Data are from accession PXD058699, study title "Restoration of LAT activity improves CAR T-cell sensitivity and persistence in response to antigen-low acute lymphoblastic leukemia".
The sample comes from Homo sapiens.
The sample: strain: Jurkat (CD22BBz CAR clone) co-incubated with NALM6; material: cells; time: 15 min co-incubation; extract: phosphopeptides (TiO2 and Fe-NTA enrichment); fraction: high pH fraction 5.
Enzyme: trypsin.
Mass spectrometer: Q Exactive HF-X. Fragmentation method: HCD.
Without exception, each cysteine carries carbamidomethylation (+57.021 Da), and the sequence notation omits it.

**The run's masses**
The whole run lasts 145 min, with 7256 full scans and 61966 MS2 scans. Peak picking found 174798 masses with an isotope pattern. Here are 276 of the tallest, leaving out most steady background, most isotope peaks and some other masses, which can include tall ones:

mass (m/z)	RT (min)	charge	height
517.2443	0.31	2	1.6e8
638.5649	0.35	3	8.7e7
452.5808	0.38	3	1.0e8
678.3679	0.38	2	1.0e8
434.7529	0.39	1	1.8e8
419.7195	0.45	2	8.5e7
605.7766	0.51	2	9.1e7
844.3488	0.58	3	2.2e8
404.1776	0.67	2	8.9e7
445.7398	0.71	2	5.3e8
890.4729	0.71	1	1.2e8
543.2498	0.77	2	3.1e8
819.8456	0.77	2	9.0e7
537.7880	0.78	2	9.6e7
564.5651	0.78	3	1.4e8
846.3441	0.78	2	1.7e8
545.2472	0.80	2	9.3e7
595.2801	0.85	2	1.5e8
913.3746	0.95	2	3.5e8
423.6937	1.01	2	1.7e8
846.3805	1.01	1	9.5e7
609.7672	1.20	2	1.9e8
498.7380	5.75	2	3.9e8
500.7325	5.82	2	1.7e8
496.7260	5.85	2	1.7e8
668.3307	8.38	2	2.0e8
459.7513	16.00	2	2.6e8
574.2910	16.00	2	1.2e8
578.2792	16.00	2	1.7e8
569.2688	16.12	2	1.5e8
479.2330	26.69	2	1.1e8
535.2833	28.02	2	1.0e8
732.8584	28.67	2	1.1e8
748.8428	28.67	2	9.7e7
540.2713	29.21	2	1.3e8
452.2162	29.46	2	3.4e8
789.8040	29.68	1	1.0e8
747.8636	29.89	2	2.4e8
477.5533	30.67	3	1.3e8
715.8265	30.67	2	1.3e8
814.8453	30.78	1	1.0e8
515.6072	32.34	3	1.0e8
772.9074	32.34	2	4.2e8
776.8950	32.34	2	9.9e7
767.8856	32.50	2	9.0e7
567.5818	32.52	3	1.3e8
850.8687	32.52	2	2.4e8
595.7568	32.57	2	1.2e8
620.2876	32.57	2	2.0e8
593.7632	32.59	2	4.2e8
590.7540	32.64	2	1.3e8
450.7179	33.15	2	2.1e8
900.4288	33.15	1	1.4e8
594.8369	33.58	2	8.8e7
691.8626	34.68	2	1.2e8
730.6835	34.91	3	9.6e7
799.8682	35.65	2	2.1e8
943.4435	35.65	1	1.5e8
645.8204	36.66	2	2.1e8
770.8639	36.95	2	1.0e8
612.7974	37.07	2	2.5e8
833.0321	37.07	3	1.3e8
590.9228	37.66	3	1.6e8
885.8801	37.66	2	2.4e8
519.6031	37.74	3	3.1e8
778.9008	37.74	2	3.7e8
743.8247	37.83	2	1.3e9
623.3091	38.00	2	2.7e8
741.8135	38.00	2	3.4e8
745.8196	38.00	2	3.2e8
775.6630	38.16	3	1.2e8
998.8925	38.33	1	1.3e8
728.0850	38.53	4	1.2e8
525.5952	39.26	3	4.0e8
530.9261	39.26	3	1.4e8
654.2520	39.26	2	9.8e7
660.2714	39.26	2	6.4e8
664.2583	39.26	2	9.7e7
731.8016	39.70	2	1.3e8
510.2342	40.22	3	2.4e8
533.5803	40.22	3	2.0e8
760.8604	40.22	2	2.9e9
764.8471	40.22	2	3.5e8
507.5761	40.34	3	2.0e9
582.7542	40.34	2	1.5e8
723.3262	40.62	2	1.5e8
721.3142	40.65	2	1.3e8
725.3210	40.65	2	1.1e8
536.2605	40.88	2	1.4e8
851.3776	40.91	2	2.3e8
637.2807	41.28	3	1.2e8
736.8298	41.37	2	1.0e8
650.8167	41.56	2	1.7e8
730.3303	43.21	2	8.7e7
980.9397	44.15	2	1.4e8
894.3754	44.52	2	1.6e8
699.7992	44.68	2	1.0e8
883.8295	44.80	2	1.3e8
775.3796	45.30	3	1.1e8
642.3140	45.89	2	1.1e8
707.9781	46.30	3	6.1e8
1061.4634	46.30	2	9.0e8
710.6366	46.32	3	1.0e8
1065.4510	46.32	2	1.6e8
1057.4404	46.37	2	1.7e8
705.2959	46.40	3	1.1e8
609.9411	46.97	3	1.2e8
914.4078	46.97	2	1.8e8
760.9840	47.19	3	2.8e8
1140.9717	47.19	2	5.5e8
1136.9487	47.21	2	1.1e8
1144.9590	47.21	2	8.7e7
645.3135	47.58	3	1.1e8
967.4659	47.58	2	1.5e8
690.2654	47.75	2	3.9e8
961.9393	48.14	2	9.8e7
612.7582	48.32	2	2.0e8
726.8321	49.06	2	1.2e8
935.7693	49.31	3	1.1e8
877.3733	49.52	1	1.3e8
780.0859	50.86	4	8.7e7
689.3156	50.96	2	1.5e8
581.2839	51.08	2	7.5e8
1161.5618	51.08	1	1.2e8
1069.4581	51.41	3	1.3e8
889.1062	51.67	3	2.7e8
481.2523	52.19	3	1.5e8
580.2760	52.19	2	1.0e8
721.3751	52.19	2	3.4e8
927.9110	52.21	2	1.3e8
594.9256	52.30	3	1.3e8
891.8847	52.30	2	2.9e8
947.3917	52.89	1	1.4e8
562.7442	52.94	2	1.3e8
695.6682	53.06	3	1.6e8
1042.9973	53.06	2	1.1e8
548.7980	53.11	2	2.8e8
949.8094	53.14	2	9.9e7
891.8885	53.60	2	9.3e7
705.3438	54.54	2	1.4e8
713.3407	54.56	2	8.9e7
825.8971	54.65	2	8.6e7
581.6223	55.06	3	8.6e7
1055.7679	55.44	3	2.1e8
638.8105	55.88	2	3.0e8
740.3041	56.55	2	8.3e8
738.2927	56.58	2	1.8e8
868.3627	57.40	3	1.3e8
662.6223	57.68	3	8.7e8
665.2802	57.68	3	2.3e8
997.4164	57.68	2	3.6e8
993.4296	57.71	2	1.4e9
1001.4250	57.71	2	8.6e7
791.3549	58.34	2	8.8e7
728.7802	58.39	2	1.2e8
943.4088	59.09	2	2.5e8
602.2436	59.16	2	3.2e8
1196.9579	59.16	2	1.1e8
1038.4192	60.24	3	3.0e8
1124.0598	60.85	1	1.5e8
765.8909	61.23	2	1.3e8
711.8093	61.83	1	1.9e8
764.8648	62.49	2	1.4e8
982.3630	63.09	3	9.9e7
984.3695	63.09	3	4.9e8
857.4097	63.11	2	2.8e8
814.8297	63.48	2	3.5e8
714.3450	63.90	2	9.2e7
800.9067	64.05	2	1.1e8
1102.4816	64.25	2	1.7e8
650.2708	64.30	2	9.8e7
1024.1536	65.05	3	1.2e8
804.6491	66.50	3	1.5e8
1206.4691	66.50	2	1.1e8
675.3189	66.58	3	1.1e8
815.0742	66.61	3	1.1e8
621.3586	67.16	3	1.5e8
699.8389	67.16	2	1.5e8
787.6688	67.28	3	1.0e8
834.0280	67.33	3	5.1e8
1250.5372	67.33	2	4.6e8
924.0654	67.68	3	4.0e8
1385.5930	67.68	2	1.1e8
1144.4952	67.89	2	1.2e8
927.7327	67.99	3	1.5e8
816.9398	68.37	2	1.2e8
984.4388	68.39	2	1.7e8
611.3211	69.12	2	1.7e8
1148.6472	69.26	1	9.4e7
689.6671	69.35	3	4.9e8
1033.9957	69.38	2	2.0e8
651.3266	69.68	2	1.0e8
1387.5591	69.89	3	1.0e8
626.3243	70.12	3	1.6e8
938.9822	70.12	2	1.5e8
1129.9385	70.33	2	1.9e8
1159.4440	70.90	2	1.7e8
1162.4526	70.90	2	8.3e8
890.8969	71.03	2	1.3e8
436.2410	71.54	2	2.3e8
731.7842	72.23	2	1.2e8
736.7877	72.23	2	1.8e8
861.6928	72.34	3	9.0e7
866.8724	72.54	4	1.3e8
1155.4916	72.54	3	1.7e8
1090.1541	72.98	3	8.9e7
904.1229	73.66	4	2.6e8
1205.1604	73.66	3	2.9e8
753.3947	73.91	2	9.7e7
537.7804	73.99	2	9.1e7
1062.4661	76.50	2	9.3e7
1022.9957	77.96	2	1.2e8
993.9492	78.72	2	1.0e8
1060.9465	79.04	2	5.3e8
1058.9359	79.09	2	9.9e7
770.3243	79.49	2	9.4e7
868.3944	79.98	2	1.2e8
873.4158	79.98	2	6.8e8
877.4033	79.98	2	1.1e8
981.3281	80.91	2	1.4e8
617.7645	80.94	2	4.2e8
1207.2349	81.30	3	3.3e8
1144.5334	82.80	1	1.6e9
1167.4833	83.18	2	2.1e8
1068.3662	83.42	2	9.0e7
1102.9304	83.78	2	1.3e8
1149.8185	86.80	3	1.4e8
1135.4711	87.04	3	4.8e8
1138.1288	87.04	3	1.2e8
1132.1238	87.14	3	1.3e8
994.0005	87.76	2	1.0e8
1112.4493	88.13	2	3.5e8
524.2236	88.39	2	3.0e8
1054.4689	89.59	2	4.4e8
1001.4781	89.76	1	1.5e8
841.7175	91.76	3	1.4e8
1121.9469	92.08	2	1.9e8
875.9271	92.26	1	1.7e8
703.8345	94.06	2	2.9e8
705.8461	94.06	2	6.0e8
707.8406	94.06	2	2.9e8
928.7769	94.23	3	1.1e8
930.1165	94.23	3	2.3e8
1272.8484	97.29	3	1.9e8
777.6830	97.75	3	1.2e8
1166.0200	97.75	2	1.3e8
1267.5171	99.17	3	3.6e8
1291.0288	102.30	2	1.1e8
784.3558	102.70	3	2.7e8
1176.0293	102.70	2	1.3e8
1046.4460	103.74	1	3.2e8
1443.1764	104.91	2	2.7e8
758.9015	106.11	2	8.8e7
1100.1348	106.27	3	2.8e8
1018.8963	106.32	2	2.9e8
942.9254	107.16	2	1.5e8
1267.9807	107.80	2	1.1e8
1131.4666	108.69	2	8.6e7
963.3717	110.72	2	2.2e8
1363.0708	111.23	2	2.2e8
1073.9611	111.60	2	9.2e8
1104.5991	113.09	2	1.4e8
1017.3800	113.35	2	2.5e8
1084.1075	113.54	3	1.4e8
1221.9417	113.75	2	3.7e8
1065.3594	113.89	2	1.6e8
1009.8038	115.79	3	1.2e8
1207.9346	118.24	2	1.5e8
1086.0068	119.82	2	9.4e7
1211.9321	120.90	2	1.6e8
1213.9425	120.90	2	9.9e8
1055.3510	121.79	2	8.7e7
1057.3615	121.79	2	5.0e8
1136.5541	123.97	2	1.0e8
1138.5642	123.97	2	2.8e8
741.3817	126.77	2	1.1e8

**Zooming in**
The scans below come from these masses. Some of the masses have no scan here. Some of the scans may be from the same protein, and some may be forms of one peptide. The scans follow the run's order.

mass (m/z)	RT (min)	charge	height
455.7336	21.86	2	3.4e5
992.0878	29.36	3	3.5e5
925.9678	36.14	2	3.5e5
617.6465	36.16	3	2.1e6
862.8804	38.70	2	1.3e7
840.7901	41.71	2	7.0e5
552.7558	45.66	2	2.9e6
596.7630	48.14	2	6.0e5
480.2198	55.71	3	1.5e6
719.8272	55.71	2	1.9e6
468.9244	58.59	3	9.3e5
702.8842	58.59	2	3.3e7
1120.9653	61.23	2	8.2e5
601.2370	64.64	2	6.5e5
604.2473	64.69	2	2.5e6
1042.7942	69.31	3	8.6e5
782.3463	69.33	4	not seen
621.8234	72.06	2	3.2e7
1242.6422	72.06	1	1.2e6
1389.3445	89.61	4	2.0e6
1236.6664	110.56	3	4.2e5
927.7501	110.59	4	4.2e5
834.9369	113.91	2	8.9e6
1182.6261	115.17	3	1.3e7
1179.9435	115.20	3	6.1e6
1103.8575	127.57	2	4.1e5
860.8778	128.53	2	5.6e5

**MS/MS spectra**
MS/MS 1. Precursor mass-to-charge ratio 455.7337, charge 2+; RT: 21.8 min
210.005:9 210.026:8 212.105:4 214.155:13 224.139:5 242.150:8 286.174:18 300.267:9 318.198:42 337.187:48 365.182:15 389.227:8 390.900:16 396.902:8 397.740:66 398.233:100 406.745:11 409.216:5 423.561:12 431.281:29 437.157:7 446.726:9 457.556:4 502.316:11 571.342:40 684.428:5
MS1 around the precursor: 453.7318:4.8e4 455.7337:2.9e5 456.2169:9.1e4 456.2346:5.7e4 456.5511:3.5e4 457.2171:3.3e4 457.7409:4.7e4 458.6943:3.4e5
Peptide: QLS[+79.9663]ALHR[+6.0201] [99%]
Source protein: Large ribosomal subunit protein eL15 (RPL15, P61313)
Ions assigned:
a2: 214.155
b2-H2O: 224.139
b2: 242.150
y5-H3PO4^2+: 286.174
y2: 318.198
prec-H3PO4^2+: 406.745
y3: 431.281
prec-H2O^2+: 446.726
y4: 502.316
y5-H3PO4: 571.342
y6-H3PO4: 684.428

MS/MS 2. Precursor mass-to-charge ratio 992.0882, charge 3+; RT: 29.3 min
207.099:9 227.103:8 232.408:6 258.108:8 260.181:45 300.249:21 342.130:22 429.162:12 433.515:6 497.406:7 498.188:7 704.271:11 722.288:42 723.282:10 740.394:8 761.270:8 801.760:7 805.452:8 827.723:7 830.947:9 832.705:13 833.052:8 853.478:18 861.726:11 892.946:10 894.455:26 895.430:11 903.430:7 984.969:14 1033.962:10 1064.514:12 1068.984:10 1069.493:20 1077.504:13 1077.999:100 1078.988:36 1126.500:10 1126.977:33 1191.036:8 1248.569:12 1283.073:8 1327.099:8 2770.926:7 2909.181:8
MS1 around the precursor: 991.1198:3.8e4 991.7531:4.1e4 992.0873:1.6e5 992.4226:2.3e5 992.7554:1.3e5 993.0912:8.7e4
Peptide: R[+6.0201]PGTQGHLGPEK[+4.0251]EEEES[+79.9663]DGEPEDSSTS [90%]
Source protein: DIS3-like exonuclease 2 (DIS3L2, Q8IYB7)
Ions assigned:
y2: 207.099
int(PE): 227.103
b2: 260.181
int(PED): 342.130
int(PEDS): 429.162
y7-H2O: 704.271
y7: 722.288
b7: 740.394
b8: 853.478
b16^2+: 892.946
b18-H3PO4^2+: 984.969
b18^2+: 1033.962
b20-H3PO4^2+: 1077.999
b23-H3PO4^2+: 1248.569

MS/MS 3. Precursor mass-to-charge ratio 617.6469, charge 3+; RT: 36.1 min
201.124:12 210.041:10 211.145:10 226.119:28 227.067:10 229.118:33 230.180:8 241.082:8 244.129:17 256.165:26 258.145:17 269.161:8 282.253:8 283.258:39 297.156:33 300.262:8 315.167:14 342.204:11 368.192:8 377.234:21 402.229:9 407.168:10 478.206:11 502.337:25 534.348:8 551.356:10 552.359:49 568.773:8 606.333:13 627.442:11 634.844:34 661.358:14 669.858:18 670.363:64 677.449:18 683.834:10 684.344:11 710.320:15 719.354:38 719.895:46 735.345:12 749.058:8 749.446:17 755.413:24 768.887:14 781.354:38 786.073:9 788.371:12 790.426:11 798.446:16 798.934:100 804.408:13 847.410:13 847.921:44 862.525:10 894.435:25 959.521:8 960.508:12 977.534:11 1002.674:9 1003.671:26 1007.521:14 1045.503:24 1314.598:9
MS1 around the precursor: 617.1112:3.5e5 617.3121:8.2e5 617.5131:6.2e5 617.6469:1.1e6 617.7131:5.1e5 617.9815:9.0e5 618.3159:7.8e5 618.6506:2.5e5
Peptide: GVSAVAGPHDIGAS[+79.9663]PGDK[+4.0251]K[+4.0251] [99%]
Source protein: DIS3-like exonuclease 2 (DIS3L2, Q8IYB7)
Ions assigned:
int(DI-CO): 201.124
b3-H2O: 226.119
int(DI): 229.118
b3: 244.129
int(VSA): 258.145
y2: 283.258
b4-H2O: 297.156
b4: 315.167
int(PGDK[+4.0251]): 402.229
int(GPHD): 407.168
y5-H2O: 534.348
y5: 552.359
y12-H3PO4^2+: 606.333
y13-H3PO4^2+: 634.844
y14-H3PO4^2+: 670.363
y13^2+: 683.834
y6: 719.354
y15-H3PO4^2+: 719.895
y8-H3PO4: 749.446
y16-H3PO4^2+: 755.413
y15^2+: 768.887
y17-H3PO4^2+: 798.934
y16^2+: 804.408
y8: 847.410
y17^2+: 847.921
y9-H3PO4: 862.525
y9: 960.508

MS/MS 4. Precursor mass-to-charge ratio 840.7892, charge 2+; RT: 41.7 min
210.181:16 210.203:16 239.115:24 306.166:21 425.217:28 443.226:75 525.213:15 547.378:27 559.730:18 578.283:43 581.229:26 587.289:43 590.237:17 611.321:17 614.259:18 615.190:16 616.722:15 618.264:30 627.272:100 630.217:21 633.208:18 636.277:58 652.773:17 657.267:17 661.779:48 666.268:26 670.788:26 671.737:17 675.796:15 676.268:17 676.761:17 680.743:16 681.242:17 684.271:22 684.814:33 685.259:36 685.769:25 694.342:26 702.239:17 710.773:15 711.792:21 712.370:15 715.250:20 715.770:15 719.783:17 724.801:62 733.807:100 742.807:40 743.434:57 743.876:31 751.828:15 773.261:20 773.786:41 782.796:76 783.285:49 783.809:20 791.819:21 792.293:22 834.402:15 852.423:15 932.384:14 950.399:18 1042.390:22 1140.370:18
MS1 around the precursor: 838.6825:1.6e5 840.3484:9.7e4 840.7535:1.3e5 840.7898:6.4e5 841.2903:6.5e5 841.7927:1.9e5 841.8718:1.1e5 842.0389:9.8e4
Peptide: GSS[+79.9663]PSHS[+79.9663]ATS[+79.9663]VHTSV [65%]; GSS[+79.9663]PSHS[+79.9663]AT[+79.9663]SVHTSV [10%]; GSS[+79.9663]PS[+79.9663]HSATS[+79.9663]VHTSV [5%]; GS[+79.9663]SPSHS[+79.9663]ATS[+79.9663]VHTSV [5%]
The fragments leave the site open.
Source protein: Phosphatidylinositol-3-phosphate phosphatase MTMR1 (MTMR1, Q13613)
Ions assigned (top candidate):
y3: 306.166
y4-H2O: 425.217
y4: 443.226
y6-H3PO4: 611.321
b6-H2O: 615.190
b6: 633.208
y12-H3PO4^2+: 636.277
y12-H2O^2+: 676.268
y12^2+: 685.259
y7-H3PO4: 712.370
y13-H3PO4^2+: 719.783
b8-H3PO4: 773.261
y9-H3PO4: 950.399
b11-H3PO4: 1140.370

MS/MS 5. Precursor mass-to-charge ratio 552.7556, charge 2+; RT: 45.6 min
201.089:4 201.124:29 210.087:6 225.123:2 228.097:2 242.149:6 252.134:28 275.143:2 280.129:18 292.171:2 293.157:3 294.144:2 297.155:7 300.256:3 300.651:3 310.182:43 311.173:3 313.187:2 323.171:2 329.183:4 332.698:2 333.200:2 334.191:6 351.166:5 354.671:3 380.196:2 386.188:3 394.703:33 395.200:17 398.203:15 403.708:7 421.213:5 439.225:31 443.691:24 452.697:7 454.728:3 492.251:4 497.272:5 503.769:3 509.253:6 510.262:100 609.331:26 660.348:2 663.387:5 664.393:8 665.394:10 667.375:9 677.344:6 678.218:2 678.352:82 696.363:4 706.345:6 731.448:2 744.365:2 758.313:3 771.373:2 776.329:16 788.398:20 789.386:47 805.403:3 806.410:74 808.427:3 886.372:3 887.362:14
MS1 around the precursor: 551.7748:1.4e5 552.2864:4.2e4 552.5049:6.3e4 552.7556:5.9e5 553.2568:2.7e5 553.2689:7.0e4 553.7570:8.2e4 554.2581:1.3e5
Peptide: SLQS[+79.9663]VAEER[+6.0201] [99%]
Source protein: Large ribosomal subunit protein eL15 (RPL15, P61313)
Ions assigned:
int(AE): 201.089
b2: 201.124
int(LQ): 242.149
y2-H2O: 292.171
y2-NH3: 293.157
y2: 310.182
b3-H2O: 311.173
b3: 329.183
b4-H3PO4: 398.203
y7-H3PO4^2+: 403.708
y3-H2O: 421.213
y3: 439.225
y7-H2O^2+: 443.691
y7^2+: 452.697
y4-H2O: 492.251
b5-H3PO4: 497.272
prec-H3PO4^2+: 503.769
y4: 510.262
y5: 609.331
y6-H3PO4: 678.352
y6-H2O: 758.313
y6: 776.329
y7-H3PO4: 806.410
y7-H2O: 886.372
y7-NH3: 887.362

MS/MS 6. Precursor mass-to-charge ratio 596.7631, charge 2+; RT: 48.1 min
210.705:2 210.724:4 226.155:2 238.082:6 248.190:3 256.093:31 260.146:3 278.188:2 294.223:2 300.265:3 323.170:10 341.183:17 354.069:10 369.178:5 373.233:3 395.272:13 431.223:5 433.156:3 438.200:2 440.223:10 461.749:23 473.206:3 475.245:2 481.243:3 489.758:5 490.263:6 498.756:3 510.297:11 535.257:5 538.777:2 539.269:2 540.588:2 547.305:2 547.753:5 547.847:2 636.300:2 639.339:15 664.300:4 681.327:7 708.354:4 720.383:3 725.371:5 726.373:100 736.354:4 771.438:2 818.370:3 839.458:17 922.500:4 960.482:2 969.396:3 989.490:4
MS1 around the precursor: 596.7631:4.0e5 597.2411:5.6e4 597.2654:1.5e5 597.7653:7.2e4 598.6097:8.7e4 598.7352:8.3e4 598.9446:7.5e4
Peptide: DGT[+79.9663]ISEDTIR[+6.0201] [99%]
Source protein: Tumor susceptibility gene 101 protein (TSG101, Q99816)
Ions assigned:
b3-H3PO4: 256.093
y2: 294.223
b3: 354.069
b4-H3PO4: 369.178
y3: 395.272
int(SEDT): 433.156
y8-H3PO4^2+: 461.749
y9-H3PO4^2+: 490.263
y4: 510.297
y5: 639.339
y6-H2O: 708.354
y6: 726.373
y7: 839.458
y8-H3PO4: 922.500

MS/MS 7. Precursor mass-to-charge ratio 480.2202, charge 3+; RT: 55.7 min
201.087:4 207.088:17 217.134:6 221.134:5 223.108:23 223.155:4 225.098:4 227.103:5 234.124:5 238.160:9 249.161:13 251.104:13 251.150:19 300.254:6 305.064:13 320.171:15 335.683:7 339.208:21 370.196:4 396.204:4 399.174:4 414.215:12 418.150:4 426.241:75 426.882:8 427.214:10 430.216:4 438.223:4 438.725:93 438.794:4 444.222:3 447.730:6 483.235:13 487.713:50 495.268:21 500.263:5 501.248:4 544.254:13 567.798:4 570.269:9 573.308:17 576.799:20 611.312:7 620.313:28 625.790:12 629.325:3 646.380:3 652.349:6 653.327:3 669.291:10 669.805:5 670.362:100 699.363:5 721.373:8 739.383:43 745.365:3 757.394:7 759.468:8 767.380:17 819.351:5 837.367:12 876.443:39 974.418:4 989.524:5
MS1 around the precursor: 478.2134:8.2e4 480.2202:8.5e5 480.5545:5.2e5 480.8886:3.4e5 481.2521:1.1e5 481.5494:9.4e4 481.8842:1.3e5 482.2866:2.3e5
Peptide: TSYLHS[+79.9663]PFSTGR[+6.0201] [99%]
Source protein: Lysine-specific demethylase 5B (KDM5B, Q9UGL1)
Ions assigned:
y2-NH3: 221.134
int(SY-CO): 223.108
int(LH-CO): 223.155
y2: 238.160
int(SY): 251.104
int(LH): 251.150
int(HS[+79.9663]): 305.064
y6^2+: 335.683
y3: 339.208
y7-H3PO4^2+: 370.196
int(YLH): 414.215
int(LHS[+79.9663]): 418.150
y4: 426.241
y8-H3PO4^2+: 438.725
y8^2+: 487.713
y9-H3PO4^2+: 495.268
int(SYLH): 501.248
y9^2+: 544.254
y5: 573.308
y10-H3PO4^2+: 576.799
y11-H3PO4^2+: 620.313
y10^2+: 625.790
y6-H2O: 652.349
y6: 670.362
y7-H3PO4: 739.383
y7-H2O: 819.351
y7: 837.367
y8-H3PO4: 876.443
y8: 974.418
y9-H3PO4: 989.524

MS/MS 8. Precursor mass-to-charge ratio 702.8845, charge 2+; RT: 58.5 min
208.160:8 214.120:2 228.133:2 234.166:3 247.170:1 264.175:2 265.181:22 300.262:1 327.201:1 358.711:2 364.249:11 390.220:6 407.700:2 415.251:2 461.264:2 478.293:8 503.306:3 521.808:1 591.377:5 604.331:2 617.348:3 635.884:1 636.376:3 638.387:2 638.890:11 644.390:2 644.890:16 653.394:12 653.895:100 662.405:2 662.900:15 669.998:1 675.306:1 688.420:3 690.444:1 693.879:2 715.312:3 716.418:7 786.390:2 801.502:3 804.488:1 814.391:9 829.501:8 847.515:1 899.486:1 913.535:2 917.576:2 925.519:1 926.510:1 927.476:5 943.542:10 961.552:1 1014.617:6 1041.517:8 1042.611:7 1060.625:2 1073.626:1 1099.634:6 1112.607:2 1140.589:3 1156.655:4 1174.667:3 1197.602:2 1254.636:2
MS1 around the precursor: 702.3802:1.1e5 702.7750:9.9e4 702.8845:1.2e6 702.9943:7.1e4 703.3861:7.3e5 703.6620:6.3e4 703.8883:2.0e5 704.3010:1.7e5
Peptide: R[+6.0201]ASS[+79.9663]LNVLNVGGK[+4.0251] [65%]; R[+6.0201]AS[+79.9663]SLNVLNVGGK[+4.0251] [35%]
The fragments leave the site open.
Source protein: Isoform J of Kinesin light chain 1 (KLC1, Q07866-4) (or a close relative)
Ions assigned (top candidate):
y2: 208.160
int(NV): 214.120
int(LN): 228.133
b2: 234.166
y3-H2O: 247.170
y3: 265.181
int(LNV): 327.201
b7-H3PO4^2+: 358.711
y4: 364.249
b4-H3PO4: 390.220
b7^2+: 407.700
b8-H3PO4^2+: 415.251
y5-NH3: 461.264
y5: 478.293
b5-H3PO4: 503.306
b10-H3PO4^2+: 521.808
y6: 591.377
b6-H3PO4: 617.348
prec-H3PO4^2+: 653.895
y7: 690.444
prec-H2O^2+: 693.879
b7-H3PO4: 716.418
y8: 804.488
b7: 814.391
b8-H3PO4: 829.501
a8: 899.486
y9: 917.576
b8: 927.476
b9-H3PO4: 943.542
b9: 1041.517
b10-H3PO4: 1042.611
y11-H3PO4: 1073.626
b11-H3PO4: 1099.634
b10: 1140.589
b12-H3PO4: 1156.655
b11: 1197.602
b12: 1254.636

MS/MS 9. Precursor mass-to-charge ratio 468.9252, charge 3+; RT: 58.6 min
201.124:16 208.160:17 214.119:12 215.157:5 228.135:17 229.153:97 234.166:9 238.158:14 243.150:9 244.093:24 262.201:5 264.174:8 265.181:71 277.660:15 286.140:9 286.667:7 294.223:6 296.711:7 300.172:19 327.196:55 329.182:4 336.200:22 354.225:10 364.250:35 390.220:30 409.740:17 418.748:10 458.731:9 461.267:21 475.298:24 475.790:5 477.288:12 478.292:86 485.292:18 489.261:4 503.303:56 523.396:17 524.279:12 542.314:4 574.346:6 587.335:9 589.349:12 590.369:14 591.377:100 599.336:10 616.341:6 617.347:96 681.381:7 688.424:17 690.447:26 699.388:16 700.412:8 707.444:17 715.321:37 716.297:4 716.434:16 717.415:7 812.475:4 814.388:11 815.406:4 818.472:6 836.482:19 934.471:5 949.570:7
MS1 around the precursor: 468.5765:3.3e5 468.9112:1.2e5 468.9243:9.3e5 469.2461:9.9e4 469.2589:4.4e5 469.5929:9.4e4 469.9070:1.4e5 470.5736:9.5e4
Peptide: R[+6.0201]ASS[+79.9663]LNVLNVGGK[+4.0251] [70%]; R[+6.0201]AS[+79.9663]SLNVLNVGGK[+4.0251] [30%]
The fragments leave the site open.
Source protein: Isoform J of Kinesin light chain 1 (KLC1, Q07866-4) (or a close relative)
Ions assigned (top candidate):
y2: 208.160
int(NV): 214.119
int(LN): 228.135
b2: 234.166
y3: 265.181
y4: 364.250
b4-H3PO4: 390.220
y5-NH3: 461.267
y5: 478.292
b5-H3PO4: 503.303
y6-NH3: 574.346
y6: 591.377
b6-H3PO4: 617.347
y7: 690.447
b6: 715.321
b7: 814.388

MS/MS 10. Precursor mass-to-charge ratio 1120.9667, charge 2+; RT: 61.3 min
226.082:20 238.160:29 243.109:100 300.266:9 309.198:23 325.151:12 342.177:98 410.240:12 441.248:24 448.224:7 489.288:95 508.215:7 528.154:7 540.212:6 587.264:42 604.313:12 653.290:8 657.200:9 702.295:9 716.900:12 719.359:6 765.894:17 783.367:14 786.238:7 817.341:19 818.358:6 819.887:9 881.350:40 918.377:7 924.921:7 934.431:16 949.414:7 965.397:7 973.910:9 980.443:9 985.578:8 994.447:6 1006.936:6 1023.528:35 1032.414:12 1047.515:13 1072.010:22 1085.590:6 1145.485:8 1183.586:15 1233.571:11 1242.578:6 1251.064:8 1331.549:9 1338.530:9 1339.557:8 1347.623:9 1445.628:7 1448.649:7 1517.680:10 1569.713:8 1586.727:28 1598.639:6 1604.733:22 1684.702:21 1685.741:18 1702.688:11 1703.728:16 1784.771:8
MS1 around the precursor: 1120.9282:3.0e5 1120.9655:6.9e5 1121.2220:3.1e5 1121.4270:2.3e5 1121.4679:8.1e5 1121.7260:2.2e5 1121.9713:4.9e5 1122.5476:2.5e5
Peptide: NQVVS[+79.9663]STNGELNTDDPT[+79.9663]AGR[+6.0201] [60%]; NQVVSS[+79.9663]TNGELNTDDPT[+79.9663]AGR[+6.0201] [35%]; NQVVSST[+79.9663]NGELNTDDPT[+79.9663]AGR[+6.0201] [5%]
The fragments leave the site open.
Source protein: Isoform 3 of Casein kinase I isoform gamma-3 (CSNK1G3, Q9Y6M4-3) (or a close relative)
Ions assigned (top candidate):
b2-NH3: 226.082
y2: 238.160
b2: 243.109
y3: 309.198
b3-NH3: 325.151
b3: 342.177
b4: 441.248
y5-H3PO4: 489.288
y5: 587.264
y6-H3PO4: 604.313
y6: 702.295
y15^2+: 817.341
y8: 918.377
y9-H3PO4: 934.431
y9: 1032.414
y10-H3PO4: 1047.515
y10: 1145.485
y12-H3PO4: 1233.571
y12: 1331.549
y13-H3PO4: 1347.623
y13: 1445.628
y14-H3PO4: 1448.649
y16-H3PO4: 1702.688

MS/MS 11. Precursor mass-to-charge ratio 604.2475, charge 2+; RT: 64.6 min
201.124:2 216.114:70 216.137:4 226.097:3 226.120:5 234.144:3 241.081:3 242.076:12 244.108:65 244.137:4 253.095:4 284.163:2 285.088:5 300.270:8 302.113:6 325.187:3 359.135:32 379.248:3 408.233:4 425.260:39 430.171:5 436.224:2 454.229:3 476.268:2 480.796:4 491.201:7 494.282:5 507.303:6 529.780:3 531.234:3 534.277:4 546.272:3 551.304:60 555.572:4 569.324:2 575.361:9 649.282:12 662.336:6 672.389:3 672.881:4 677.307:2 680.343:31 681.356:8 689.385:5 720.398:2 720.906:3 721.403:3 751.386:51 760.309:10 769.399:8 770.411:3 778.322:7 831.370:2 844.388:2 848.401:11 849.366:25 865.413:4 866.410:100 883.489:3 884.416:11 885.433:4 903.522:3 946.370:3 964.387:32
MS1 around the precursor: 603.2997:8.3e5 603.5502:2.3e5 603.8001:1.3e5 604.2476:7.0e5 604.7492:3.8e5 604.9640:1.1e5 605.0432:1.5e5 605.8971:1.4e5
Peptide: GWDAEGS[+79.9663]PFR[+6.0201] [99%]
Source protein: NudC domain-containing protein 3 (NUDCD3, Q8IVD9)
Ions assigned:
a2: 216.114
b2-H2O: 226.097
b2: 244.108
int(WD): 302.113
b3: 359.135
y3-NH3: 408.233
y3: 425.260
b4: 430.171
y4-H3PO4: 494.282
y5-H3PO4: 551.304
y5: 649.282
y6-H3PO4: 680.343
y7-H3PO4: 751.386
y6-H2O: 760.309
y6: 778.322
y7: 849.366
y8-H3PO4: 866.410
y8-H2O: 946.370
y8: 964.387

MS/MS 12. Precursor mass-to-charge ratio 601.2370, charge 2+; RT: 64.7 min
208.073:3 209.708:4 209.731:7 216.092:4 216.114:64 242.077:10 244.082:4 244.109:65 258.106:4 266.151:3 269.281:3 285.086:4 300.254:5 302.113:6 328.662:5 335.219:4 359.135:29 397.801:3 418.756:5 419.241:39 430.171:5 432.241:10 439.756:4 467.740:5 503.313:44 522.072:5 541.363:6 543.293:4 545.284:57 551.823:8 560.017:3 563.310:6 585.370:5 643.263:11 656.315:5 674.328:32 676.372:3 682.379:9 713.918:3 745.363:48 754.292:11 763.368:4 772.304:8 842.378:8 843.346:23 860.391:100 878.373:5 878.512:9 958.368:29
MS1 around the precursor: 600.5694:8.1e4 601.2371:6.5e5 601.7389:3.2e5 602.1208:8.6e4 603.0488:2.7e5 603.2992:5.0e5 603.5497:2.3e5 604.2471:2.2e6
Compared with scan 11, the neutral mass is about 6.02 Da lighter. Recurring here: that scan's b2, b3 and b4. Shifted by that mass: scan 11's y3 to 419.241, y5 to 643.263, y6 to 772.304, y7 to 843.346, y8 to 958.368.
Peptide: GWDAEGS[+79.9663]PFR [99%]
Source protein: NudC domain-containing protein 3 (NUDCD3, Q8IVD9)
Ions assigned:
a2: 216.114
b2: 244.109
int(WD): 302.113
b3: 359.135
y3: 419.241
b4: 430.171
y5-H3PO4: 545.284
y5: 643.263
y6-H3PO4: 674.328
y7-H3PO4: 745.363
y6-H2O: 754.292
y6: 772.304
y7: 843.346
y8-H3PO4: 860.391
y8: 958.368

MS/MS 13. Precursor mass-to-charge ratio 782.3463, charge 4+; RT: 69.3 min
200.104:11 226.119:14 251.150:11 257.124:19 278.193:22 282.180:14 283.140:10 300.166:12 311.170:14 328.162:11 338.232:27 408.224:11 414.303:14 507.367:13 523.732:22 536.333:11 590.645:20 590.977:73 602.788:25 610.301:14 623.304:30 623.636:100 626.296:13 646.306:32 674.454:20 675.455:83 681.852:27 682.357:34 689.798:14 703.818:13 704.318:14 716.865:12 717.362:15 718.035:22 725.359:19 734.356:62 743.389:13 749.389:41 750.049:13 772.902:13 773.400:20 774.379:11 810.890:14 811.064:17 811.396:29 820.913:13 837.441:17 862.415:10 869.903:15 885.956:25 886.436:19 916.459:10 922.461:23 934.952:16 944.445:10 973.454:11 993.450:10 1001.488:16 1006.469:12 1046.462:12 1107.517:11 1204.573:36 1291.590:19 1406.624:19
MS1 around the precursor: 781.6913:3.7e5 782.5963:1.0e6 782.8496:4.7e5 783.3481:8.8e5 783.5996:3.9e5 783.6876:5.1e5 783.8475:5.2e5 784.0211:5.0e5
Peptide: AAGGATAGS[+79.9663]R[+6.0201]QPS[+79.9663]VETLDSPTGSHVEWCK[+4.0251] [55%]; AAGGAT[+79.9663]AGSR[+6.0201]QPS[+79.9663]VETLDSPTGSHVEWCK[+4.0251] [30%]; AAGGAT[+79.9663]AGS[+79.9663]R[+6.0201]QPSVETLDSPTGSHVEWCK[+4.0251] [5%]
The fragments leave the site open.
Source protein: Phosphatidylinositol-3-phosphate phosphatase MTMR1 (MTMR1, Q13613)
Ions assigned (top candidate):
b3: 200.104
b4: 257.124
a5: 300.166
y2: 311.170
b5: 328.162
y10^2+: 602.788
y4: 626.296
y11^2+: 646.306
y12^2+: 703.818
y12^2+ iso1: 704.318
y5: 725.359
y14^2+: 810.890
y6: 862.415
b11-H3PO4: 916.459
y8: 1006.469
y9: 1107.517
y10: 1204.573
y11: 1291.590
y12: 1406.624

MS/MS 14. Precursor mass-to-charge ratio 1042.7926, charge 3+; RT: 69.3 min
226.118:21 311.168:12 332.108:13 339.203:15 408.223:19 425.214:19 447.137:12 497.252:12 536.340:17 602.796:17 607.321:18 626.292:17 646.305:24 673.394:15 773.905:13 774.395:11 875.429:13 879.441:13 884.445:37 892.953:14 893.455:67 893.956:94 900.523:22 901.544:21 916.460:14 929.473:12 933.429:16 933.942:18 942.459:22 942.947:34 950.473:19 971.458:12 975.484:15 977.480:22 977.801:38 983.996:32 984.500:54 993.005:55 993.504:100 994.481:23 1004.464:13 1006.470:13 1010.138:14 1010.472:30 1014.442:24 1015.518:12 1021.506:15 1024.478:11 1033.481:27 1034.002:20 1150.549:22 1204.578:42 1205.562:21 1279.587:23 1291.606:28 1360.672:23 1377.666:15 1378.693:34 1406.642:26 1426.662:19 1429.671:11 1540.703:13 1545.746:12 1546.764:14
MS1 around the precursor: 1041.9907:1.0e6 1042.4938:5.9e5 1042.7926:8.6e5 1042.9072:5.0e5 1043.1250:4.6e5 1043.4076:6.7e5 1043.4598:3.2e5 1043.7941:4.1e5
Peptide: AAGGAT[+79.9663]AGSR[+6.0201]QPS[+79.9663]VETLDSPTGSHVEWCK[+4.0251] [50%]; AAGGAT[+79.9663]AGSR[+6.0201]QPSVET[+79.9663]LDSPTGSHVEWCK[+4.0251] [15%]; AAGGATAGS[+79.9663]R[+6.0201]QPS[+79.9663]VETLDSPTGSHVEWCK[+4.0251] [15%]; AAGGAT[+79.9663]AGS[+79.9663]R[+6.0201]QPSVETLDSPTGSHVEWCK[+4.0251] [5%]
The fragments leave the site open.
Source protein: Phosphatidylinositol-3-phosphate phosphatase MTMR1 (MTMR1, Q13613)
Ions assigned (top candidate):
y2: 311.168
y3: 497.252
y10^2+: 602.796
y4: 626.292
y11^2+: 646.305
b11-H3PO4: 916.460
y8: 1006.470
prec-H3PO4^3+: 1010.138
prec-H3PO4^3+ iso1: 1010.472
b11: 1014.442
y10: 1204.578
b14-H3PO4: 1279.587
y11: 1291.606
y12: 1406.642

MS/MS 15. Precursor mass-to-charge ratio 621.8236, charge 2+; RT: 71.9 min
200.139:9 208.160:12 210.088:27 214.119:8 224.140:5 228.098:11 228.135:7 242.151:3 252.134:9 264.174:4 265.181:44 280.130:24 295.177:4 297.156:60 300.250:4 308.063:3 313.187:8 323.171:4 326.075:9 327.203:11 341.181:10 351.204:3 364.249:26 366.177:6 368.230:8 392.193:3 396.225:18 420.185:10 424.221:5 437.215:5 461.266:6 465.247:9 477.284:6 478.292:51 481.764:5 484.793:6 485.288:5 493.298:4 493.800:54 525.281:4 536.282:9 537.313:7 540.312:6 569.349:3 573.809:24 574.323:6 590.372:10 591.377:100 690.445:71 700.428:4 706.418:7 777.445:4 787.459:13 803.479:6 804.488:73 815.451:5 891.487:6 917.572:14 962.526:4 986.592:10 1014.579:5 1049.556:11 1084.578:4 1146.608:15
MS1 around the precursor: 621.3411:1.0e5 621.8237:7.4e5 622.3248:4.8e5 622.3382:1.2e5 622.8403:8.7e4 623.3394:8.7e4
Peptide: ASS[+79.9663]LNVLNVGGK[+4.0251] [95%]
Source protein: Isoform J of Kinesin light chain 1 (KLC1, Q07866-4) (or a close relative)
Ions assigned:
int(LN-CO): 200.139
y2: 208.160
int(NV): 214.119
b3-H3PO4: 228.098
int(LN): 228.135
y3: 265.181
b3-H2O: 308.063
b3: 326.075
int(LNV): 327.203
b4-H3PO4: 341.181
y4: 364.249
y5-NH3: 461.266
y5: 478.292
y10-H3PO4^2+: 493.800
y11-H3PO4^2+: 537.313
y6: 591.377
y7: 690.445
y8-NH3: 787.459
y8: 804.488
y9: 917.572
y10-H3PO4: 986.592
y10: 1084.578

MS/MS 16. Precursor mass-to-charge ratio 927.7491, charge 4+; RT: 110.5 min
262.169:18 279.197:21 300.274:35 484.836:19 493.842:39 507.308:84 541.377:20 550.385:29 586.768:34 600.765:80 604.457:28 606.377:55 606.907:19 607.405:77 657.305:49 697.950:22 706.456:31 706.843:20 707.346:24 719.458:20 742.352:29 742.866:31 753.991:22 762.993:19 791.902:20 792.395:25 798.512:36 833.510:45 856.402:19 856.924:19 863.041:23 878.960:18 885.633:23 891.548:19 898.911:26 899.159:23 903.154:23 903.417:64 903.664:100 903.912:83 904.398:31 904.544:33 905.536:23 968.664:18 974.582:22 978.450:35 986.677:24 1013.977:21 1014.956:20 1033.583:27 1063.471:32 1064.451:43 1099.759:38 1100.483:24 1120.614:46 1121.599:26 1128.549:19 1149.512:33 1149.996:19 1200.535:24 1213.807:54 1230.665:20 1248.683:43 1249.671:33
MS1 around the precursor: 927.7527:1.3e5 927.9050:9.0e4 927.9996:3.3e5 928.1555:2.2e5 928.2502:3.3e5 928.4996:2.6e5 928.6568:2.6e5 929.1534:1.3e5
Peptide: R[+6.0201]K[+4.0251]PVLPALTINPTIAEGPS[+79.9663]PTSEGASEANLVDLQK[+4.0251] [85%]; R[+6.0201]K[+4.0251]PVLPALTINPTIAEGPSPTS[+79.9663]EGASEANLVDLQK[+4.0251] [5%]; R[+6.0201]K[+4.0251]PVLPALTINPTIAEGPSPT[+79.9663]SEGASEANLVDLQK[+4.0251] [5%]
The fragments leave the site open.
Source protein: Dual specificity mitogen-activated protein kinase kinase 2 (MAP2K2, P36507)
Ions assigned (top candidate):
y2-NH3: 262.169
y2: 279.197
b9-H2O^2+: 484.836
b9^2+: 493.842
y4: 507.308
b10-H2O^2+: 541.377
b10^2+: 550.385
b5: 604.457
y5: 606.377
b11^2+: 607.405
b13-NH3^2+: 697.950
b13^2+: 706.456
y6: 719.458
b14-H2O^2+: 753.991
b14^2+: 762.993
b15^2+: 798.512
y7: 833.510
b16^2+: 863.041
b8: 885.633
b17^2+: 891.548
y8: 904.544
b9-H2O: 968.664
b19-H3PO4^2+: 974.582
b9: 986.677
y9: 1033.583
b10: 1099.759
y10: 1120.614
b11: 1213.807
b23^2+: 1230.665
y12: 1248.683

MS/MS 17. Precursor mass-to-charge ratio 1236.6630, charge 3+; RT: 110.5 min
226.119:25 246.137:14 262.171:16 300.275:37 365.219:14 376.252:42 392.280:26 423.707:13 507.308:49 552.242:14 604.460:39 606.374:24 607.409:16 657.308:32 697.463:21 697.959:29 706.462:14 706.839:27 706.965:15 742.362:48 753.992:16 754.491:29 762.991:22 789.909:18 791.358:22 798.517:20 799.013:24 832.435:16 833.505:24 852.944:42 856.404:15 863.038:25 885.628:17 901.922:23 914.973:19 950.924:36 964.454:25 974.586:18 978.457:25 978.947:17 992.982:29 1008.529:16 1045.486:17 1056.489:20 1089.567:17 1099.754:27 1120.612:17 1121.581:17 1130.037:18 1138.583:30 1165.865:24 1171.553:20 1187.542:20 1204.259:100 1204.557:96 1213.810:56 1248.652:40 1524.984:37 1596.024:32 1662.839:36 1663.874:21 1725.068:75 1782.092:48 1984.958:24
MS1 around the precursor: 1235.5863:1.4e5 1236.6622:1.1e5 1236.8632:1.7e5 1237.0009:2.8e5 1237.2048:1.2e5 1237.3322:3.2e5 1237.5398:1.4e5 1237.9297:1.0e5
Same neutral mass as scan 16, in a different charge state and at about the same time. Shared peaks include scan 16's b13^2+, b14^2+, b15^2+, b16^2+, y4, y5, y7 and y10.
Peptide: R[+6.0201]K[+4.0251]PVLPALTINPTIAEGPS[+79.9663]PTSEGASEANLVDLQK[+4.0251] [90%]
Source protein: Dual specificity mitogen-activated protein kinase kinase 2 (MAP2K2, P36507)
Ions assigned:
y2-NH3: 262.171
y3: 392.280
y4: 507.308
b5: 604.460
y5: 606.374
b11^2+: 607.409
b13-H2O^2+: 697.463
b13-H2O^2+ iso1: 697.959
b13^2+: 706.462
b13^2+ iso1: 706.965
b14-H2O^2+: 753.992
b14-NH3^2+: 754.491
b14^2+: 762.991
b15^2+: 798.517
b15^2+ iso1: 799.013
y7: 833.505
b16^2+: 863.038
b8: 885.628
y18-H3PO4^2+: 914.973
b19-H3PO4^2+: 974.586
b10: 1099.754
y10: 1120.612
y33^3+: 1138.583
b11: 1213.810
b14: 1524.984
b15: 1596.024
y16: 1662.839
b16: 1725.068
b17: 1782.092

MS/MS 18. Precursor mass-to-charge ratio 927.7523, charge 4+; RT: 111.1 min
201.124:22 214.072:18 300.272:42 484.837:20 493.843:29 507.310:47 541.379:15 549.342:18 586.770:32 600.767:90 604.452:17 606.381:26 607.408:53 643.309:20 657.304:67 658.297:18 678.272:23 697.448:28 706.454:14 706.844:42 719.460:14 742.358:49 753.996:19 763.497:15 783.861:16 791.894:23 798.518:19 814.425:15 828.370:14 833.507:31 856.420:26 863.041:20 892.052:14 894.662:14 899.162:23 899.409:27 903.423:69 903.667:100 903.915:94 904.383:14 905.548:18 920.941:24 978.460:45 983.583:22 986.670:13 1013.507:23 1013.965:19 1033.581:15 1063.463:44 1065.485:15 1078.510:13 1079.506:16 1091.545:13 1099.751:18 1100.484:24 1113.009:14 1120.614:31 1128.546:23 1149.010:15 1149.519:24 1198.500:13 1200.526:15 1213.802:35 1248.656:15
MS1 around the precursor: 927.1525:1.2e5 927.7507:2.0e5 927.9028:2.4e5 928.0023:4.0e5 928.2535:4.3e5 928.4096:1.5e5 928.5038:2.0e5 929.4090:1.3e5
Peptide: R[+6.0201]K[+4.0251]PVLPALTINPTIAEGPS[+79.9663]PTSEGASEANLVDLQK[+4.0251] [50%]; R[+6.0201]K[+4.0251]PVLPALTINPTIAEGPSPTS[+79.9663]EGASEANLVDLQK[+4.0251] [25%]; R[+6.0201]K[+4.0251]PVLPALTINPTIAEGPSPT[+79.9663]SEGASEANLVDLQK[+4.0251] [15%]
The fragments leave the site open.
Source protein: Dual specificity mitogen-activated protein kinase kinase 2 (MAP2K2, P36507)
Ions assigned (top candidate):
b9-H2O^2+: 484.837
b9^2+: 493.843
y4: 507.310
b10-H2O^2+: 541.379
b5: 604.452
y5: 606.381
b11^2+: 607.408
b13-H2O^2+: 697.448
b13^2+: 706.454
y6: 719.460
b14-H2O^2+: 753.996
b15^2+: 798.518
y7: 833.507
b16^2+: 863.041
b9: 986.670
y9: 1033.581
b10: 1099.751
y10: 1120.614
b11: 1213.802
y12: 1248.656

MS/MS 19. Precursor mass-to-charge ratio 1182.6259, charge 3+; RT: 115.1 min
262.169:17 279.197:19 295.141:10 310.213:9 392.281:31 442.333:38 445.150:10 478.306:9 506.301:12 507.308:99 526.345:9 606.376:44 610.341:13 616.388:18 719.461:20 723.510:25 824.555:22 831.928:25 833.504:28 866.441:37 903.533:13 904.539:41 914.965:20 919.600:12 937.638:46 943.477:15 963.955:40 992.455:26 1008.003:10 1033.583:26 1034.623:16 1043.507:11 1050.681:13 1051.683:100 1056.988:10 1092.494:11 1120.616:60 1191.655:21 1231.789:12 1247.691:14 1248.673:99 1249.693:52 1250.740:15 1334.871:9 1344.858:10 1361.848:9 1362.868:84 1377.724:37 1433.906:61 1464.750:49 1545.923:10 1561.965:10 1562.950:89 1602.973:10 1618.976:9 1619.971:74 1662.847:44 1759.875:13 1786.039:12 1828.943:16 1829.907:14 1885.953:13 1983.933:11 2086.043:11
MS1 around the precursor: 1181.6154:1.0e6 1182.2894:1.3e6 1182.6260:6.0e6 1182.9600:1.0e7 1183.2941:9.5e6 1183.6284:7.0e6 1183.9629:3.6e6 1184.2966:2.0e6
Relative to scan 17, this peptide measures about 162.11 Da lighter. Recurring here: that scan's y3, y4, y5, y7, y10 and y16. Shifted by that mass, divided by the ion's charge: that scan's b8 to 723.510 (b7 here), b10 to 937.638 (b9 here), b11 to 1051.683 (b10 here), b11^2+ to 526.345 (b10^2+ here), b14 to 1362.868 (b13 here).
Peptide: K[+4.0251]PVLPALTINPTIAEGPS[+79.9663]PTSEGASEANLVDLQK[+4.0251] [99%]
Source protein: Dual specificity mitogen-activated protein kinase kinase 2 (MAP2K2, P36507)
Ions assigned:
y2-NH3: 262.169
y2: 279.197
int(PVL): 310.213
y3: 392.281
b4: 442.333
int(PVLPA): 478.306
y4: 507.308
b10^2+: 526.345
y5: 606.376
b12-H2O^2+: 616.388
y6: 719.461
b7: 723.510
b8: 824.555
y16^2+: 831.928
y7: 833.504
y17-H3PO4^2+: 866.441
y8: 904.539
y18-H3PO4^2+: 914.965
b9: 937.638
y19-H3PO4^2+: 943.477
y18^2+: 963.955
y20-H3PO4^2+: 1008.003
y9: 1033.583
b10: 1051.683
y20^2+: 1056.988
y10: 1120.616
y11: 1191.655
y12: 1248.673
a13: 1334.871
b13-H2O: 1344.858
b13: 1362.868
y13: 1377.724
b14: 1433.906
y14: 1464.750
b15-NH3: 1545.923
b15: 1562.950
b16: 1619.971
y16: 1662.847
b18-H3PO4: 1786.039
y19-H3PO4: 1885.953
y19: 1983.933
y21-H3PO4: 2086.043

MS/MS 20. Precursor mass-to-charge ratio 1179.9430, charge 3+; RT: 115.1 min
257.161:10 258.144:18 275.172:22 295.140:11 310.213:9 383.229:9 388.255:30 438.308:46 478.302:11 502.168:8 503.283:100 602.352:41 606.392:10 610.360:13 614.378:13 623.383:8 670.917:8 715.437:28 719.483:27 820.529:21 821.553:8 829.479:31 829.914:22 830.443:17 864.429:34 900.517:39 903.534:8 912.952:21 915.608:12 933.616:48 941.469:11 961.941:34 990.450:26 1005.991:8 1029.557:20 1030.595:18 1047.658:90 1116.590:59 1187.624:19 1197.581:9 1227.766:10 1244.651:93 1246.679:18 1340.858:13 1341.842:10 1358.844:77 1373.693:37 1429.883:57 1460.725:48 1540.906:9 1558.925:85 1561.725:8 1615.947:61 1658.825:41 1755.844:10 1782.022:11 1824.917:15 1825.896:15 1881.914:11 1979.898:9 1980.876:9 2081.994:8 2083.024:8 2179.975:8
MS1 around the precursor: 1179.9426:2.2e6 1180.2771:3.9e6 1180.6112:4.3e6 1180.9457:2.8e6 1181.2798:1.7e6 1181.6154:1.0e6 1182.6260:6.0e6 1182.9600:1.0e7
Peptide: KPVLPALTINPTIAEGPS[+79.9663]PTSEGASEANLVDLQK [99%]
Source protein: Dual specificity mitogen-activated protein kinase kinase 2 (MAP2K2, P36507)
Ions assigned:
y2-H2O: 257.161
y2-NH3: 258.144
y2: 275.172
int(PVL): 310.213
int(PALT): 383.229
y3: 388.255
b4: 438.308
int(PVLPA): 478.302
y4: 503.283
y5: 602.352
b6: 606.392
int(PALTIN): 610.360
b12-H2O^2+: 614.378
b12^2+: 623.383
b13-H2O^2+: 670.917
y6: 715.437
b7: 719.483
b8: 820.529
y7: 829.479
y16^2+: 829.914
y17-H3PO4^2+: 864.429
y8: 900.517
y18-H3PO4^2+: 912.952
b9-H2O: 915.608
b9: 933.616
y19-H3PO4^2+: 941.469
y18^2+: 961.941
y19^2+: 990.450
y20-H3PO4^2+: 1005.991
y9: 1029.557
b10: 1047.658
y10: 1116.590
y11: 1187.624
y12: 1244.651
b13: 1358.844
y13: 1373.693
b14: 1429.883
y14: 1460.725
b15-H2O: 1540.906
b15: 1558.925
b16: 1615.947
y16: 1658.825
b18-H3PO4: 1782.022
y19-H3PO4: 1881.914
y19: 1979.898
y21-H3PO4: 2081.994
y21: 2179.975

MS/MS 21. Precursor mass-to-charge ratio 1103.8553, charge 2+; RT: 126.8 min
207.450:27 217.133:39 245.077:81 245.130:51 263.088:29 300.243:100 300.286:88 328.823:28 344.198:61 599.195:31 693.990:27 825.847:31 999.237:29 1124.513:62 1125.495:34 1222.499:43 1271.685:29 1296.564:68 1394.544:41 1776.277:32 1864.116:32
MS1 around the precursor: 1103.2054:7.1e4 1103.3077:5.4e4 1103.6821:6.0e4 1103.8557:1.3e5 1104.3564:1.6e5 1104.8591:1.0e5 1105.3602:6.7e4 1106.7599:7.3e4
Peptide: FPVPELS[+79.9663]DQEGDSS[+79.9663]S[+79.9663]EED [30%]; FPVPELS[+79.9663]DQEGDS[+79.9663]S[+79.9663]SEED [25%]; FPVPELS[+79.9663]DQEGDS[+79.9663]SS[+79.9663]EED [20%]; FPVPELSDQEGDS[+79.9663]S[+79.9663]S[+79.9663]EED [10%]
The fragments leave the site open.
Source protein: Protein pelota homolog (PELO, Q9BRX2)
Ions assigned (top candidate):
a2: 217.133
y2-H2O: 245.077
b2: 245.130
y2: 263.088
b3: 344.198
b10-H3PO4: 1124.513
b10: 1222.499
b12-H3PO4: 1296.564
b12: 1394.544

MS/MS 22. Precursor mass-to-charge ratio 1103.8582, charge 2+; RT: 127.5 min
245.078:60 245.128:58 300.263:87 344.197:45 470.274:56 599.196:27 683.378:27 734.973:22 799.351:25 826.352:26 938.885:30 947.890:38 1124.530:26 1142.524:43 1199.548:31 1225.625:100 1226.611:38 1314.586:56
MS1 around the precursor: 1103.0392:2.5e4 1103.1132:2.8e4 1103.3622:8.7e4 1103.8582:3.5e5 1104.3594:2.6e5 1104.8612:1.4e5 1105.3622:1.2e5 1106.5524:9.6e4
Peptide: FPVPELSDQEGDS[+79.9663]S[+79.9663]S[+79.9663]EED [35%]; FPVPELS[+79.9663]DQEGDS[+79.9663]SS[+79.9663]EED [15%]; FPVPELS[+79.9663]DQEGDSS[+79.9663]S[+79.9663]EED [15%]; FPVPELS[+79.9663]DQEGDS[+79.9663]S[+79.9663]SEED [10%]
The fragments leave the site open.
Source protein: Protein pelota homolog (PELO, Q9BRX2), if the peptide is right
Ions assigned (top candidate):
y2-H2O: 245.078
b2: 245.128
b3: 344.197
b6: 683.378
b10-H2O: 1124.530
b10: 1142.524
b11: 1199.548
b12: 1314.586

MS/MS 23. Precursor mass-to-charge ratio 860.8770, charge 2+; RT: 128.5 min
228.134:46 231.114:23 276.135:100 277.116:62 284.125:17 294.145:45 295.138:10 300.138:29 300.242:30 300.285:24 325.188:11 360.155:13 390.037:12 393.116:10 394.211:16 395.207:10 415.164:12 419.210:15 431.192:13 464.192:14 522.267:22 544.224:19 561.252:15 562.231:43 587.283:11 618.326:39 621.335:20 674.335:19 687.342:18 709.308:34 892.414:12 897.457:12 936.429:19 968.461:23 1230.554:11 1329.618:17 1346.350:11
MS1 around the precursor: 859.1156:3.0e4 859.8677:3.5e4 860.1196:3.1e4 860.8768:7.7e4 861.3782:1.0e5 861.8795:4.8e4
Peptide: FDPAMFNIS[+79.9663]PGAVQF [99%]
Source protein: NudC domain-containing protein 3 (NUDCD3, Q8IVD9)
Ions assigned:
int(GAV): 228.134
y2-H2O: 276.135
y2-NH3: 277.116
int(DPA): 284.125
y2: 294.145
int(PAM): 300.138
int(PGAV): 325.188
b3: 360.155
int(S[+79.9663]PGA): 393.116
int(DPAM): 415.164
b4: 431.192
b5-H2O: 544.224
int(PAMFN): 561.252
b5: 562.231
y6: 618.326
int(PAMFNI): 674.335
y7-H3PO4: 687.342
b6: 709.308
b8: 936.429
b12-H3PO4: 1230.554
b13-H3PO4: 1329.618

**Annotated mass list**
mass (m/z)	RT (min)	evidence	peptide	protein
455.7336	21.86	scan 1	QLS[+79.9663]ALHR[+6.0201]	RPL15
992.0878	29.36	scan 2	R[+6.0201]PGTQGHLGPEK[+4.0251]EEEES[+79.9663]DGEPEDSSTS	DIS3L2
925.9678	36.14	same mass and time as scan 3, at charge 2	GVSAVAGPHDIGAS[+79.9663]PGDK[+4.0251]K[+4.0251]	DIS3L2
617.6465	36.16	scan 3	GVSAVAGPHDIGAS[+79.9663]PGDK[+4.0251]K[+4.0251]	DIS3L2
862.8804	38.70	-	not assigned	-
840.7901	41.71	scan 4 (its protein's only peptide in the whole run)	GSS[+79.9663]PSHS[+79.9663]ATS[+79.9663]VHTSV (site uncertain)	MTMR1 (rests on one peptide)
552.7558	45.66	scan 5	SLQS[+79.9663]VAEER[+6.0201]	RPL15
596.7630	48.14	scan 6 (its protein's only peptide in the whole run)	DGT[+79.9663]ISEDTIR[+6.0201]	TSG101 (rests on one peptide)
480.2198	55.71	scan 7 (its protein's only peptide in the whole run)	TSYLHS[+79.9663]PFSTGR[+6.0201]	KDM5B (rests on one peptide)
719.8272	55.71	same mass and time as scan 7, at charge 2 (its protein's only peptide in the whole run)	TSYLHS[+79.9663]PFSTGR[+6.0201]	KDM5B (rests on one peptide)
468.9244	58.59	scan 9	R[+6.0201]ASS[+79.9663]LNVLNVGGK[+4.0251] (site uncertain)	KLC1 (or a close relative)
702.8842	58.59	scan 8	R[+6.0201]ASS[+79.9663]LNVLNVGGK[+4.0251] (site uncertain)	KLC1 (or a close relative)
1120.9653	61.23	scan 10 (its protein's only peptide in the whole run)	NQVVS[+79.9663]STNGELNTDDPT[+79.9663]AGR[+6.0201] (site uncertain)	CSNK1G3 (or a close relative) (rests on one peptide)
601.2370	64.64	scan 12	GWDAEGS[+79.9663]PFR	NUDCD3
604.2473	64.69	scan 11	GWDAEGS[+79.9663]PFR[+6.0201]	NUDCD3
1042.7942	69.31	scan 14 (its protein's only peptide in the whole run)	AAGGAT[+79.9663]AGSR[+6.0201]QPS[+79.9663]VETLDSPTGSHVEWCK[+4.0251] (site uncertain)	MTMR1 (rests on one peptide)
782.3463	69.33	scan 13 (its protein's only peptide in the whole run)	AAGGATAGS[+79.9663]R[+6.0201]QPS[+79.9663]VETLDSPTGSHVEWCK[+4.0251] (site uncertain)	MTMR1 (rests on one peptide)
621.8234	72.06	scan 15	ASS[+79.9663]LNVLNVGGK[+4.0251]	KLC1 (or a close relative)
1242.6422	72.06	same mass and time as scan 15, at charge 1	ASS[+79.9663]LNVLNVGGK[+4.0251]	KLC1 (or a close relative)
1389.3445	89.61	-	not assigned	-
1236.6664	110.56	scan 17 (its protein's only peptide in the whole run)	R[+6.0201]K[+4.0251]PVLPALTINPTIAEGPS[+79.9663]PTSEGASEANLVDLQK[+4.0251]	MAP2K2 (rests on one peptide)
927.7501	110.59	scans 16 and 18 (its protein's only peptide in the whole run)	R[+6.0201]K[+4.0251]PVLPALTINPTIAEGPS[+79.9663]PTSEGASEANLVDLQK[+4.0251] (site uncertain)	MAP2K2 (rests on one peptide)
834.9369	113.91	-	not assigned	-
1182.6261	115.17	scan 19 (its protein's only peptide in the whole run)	K[+4.0251]PVLPALTINPTIAEGPS[+79.9663]PTSEGASEANLVDLQK[+4.0251]	MAP2K2 (rests on one peptide)
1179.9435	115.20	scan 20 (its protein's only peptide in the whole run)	KPVLPALTINPTIAEGPS[+79.9663]PTSEGASEANLVDLQK	MAP2K2 (rests on one peptide)
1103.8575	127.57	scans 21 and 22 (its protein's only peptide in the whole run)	FPVPELSDQEGDS[+79.9663]S[+79.9663]S[+79.9663]EED (only a guess)	PELO, if the peptide is right (rests on one peptide)
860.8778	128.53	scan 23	FDPAMFNIS[+79.9663]PGAVQF	NUDCD3

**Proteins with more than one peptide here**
- Scans 1 and 5: 2 peptides of Large ribosomal subunit protein eL15 (RPL15, P61313). These scans cover residues 32-38 and 97-105 of its 204 residues.
- Scans 2 and 3: 2 peptides of DIS3-like exonuclease 2 (DIS3L2, Q8IYB7). These scans cover residues 18-36 and 859-885 of its 885 residues.
- Scans 4, 13 and 14: 2 peptides of Phosphatidylinositol-3-phosphate phosphatase MTMR1 (MTMR1, Q13613). These scans cover residues 31-59 and 651-665 of its 665 residues.
- Scans 8, 9 and 15: 2 peptides of Isoform J of Kinesin light chain 1 (KLC1, Q07866-4). These scans cover residues 597-609 of its 637 residues. Each could also come from a close relative.
- Scans 11, 12 and 23: 2 peptides of NudC domain-containing protein 3 (NUDCD3, Q8IVD9). These scans cover residues 334-343 and 347-361 of its 361 residues.
- Scans 16, 17, 18, 19 and 20: 2 peptides of Dual specificity mitogen-activated protein kinase kinase 2 (MAP2K2, P36507). These scans cover residues 5-39 of its 400 residues.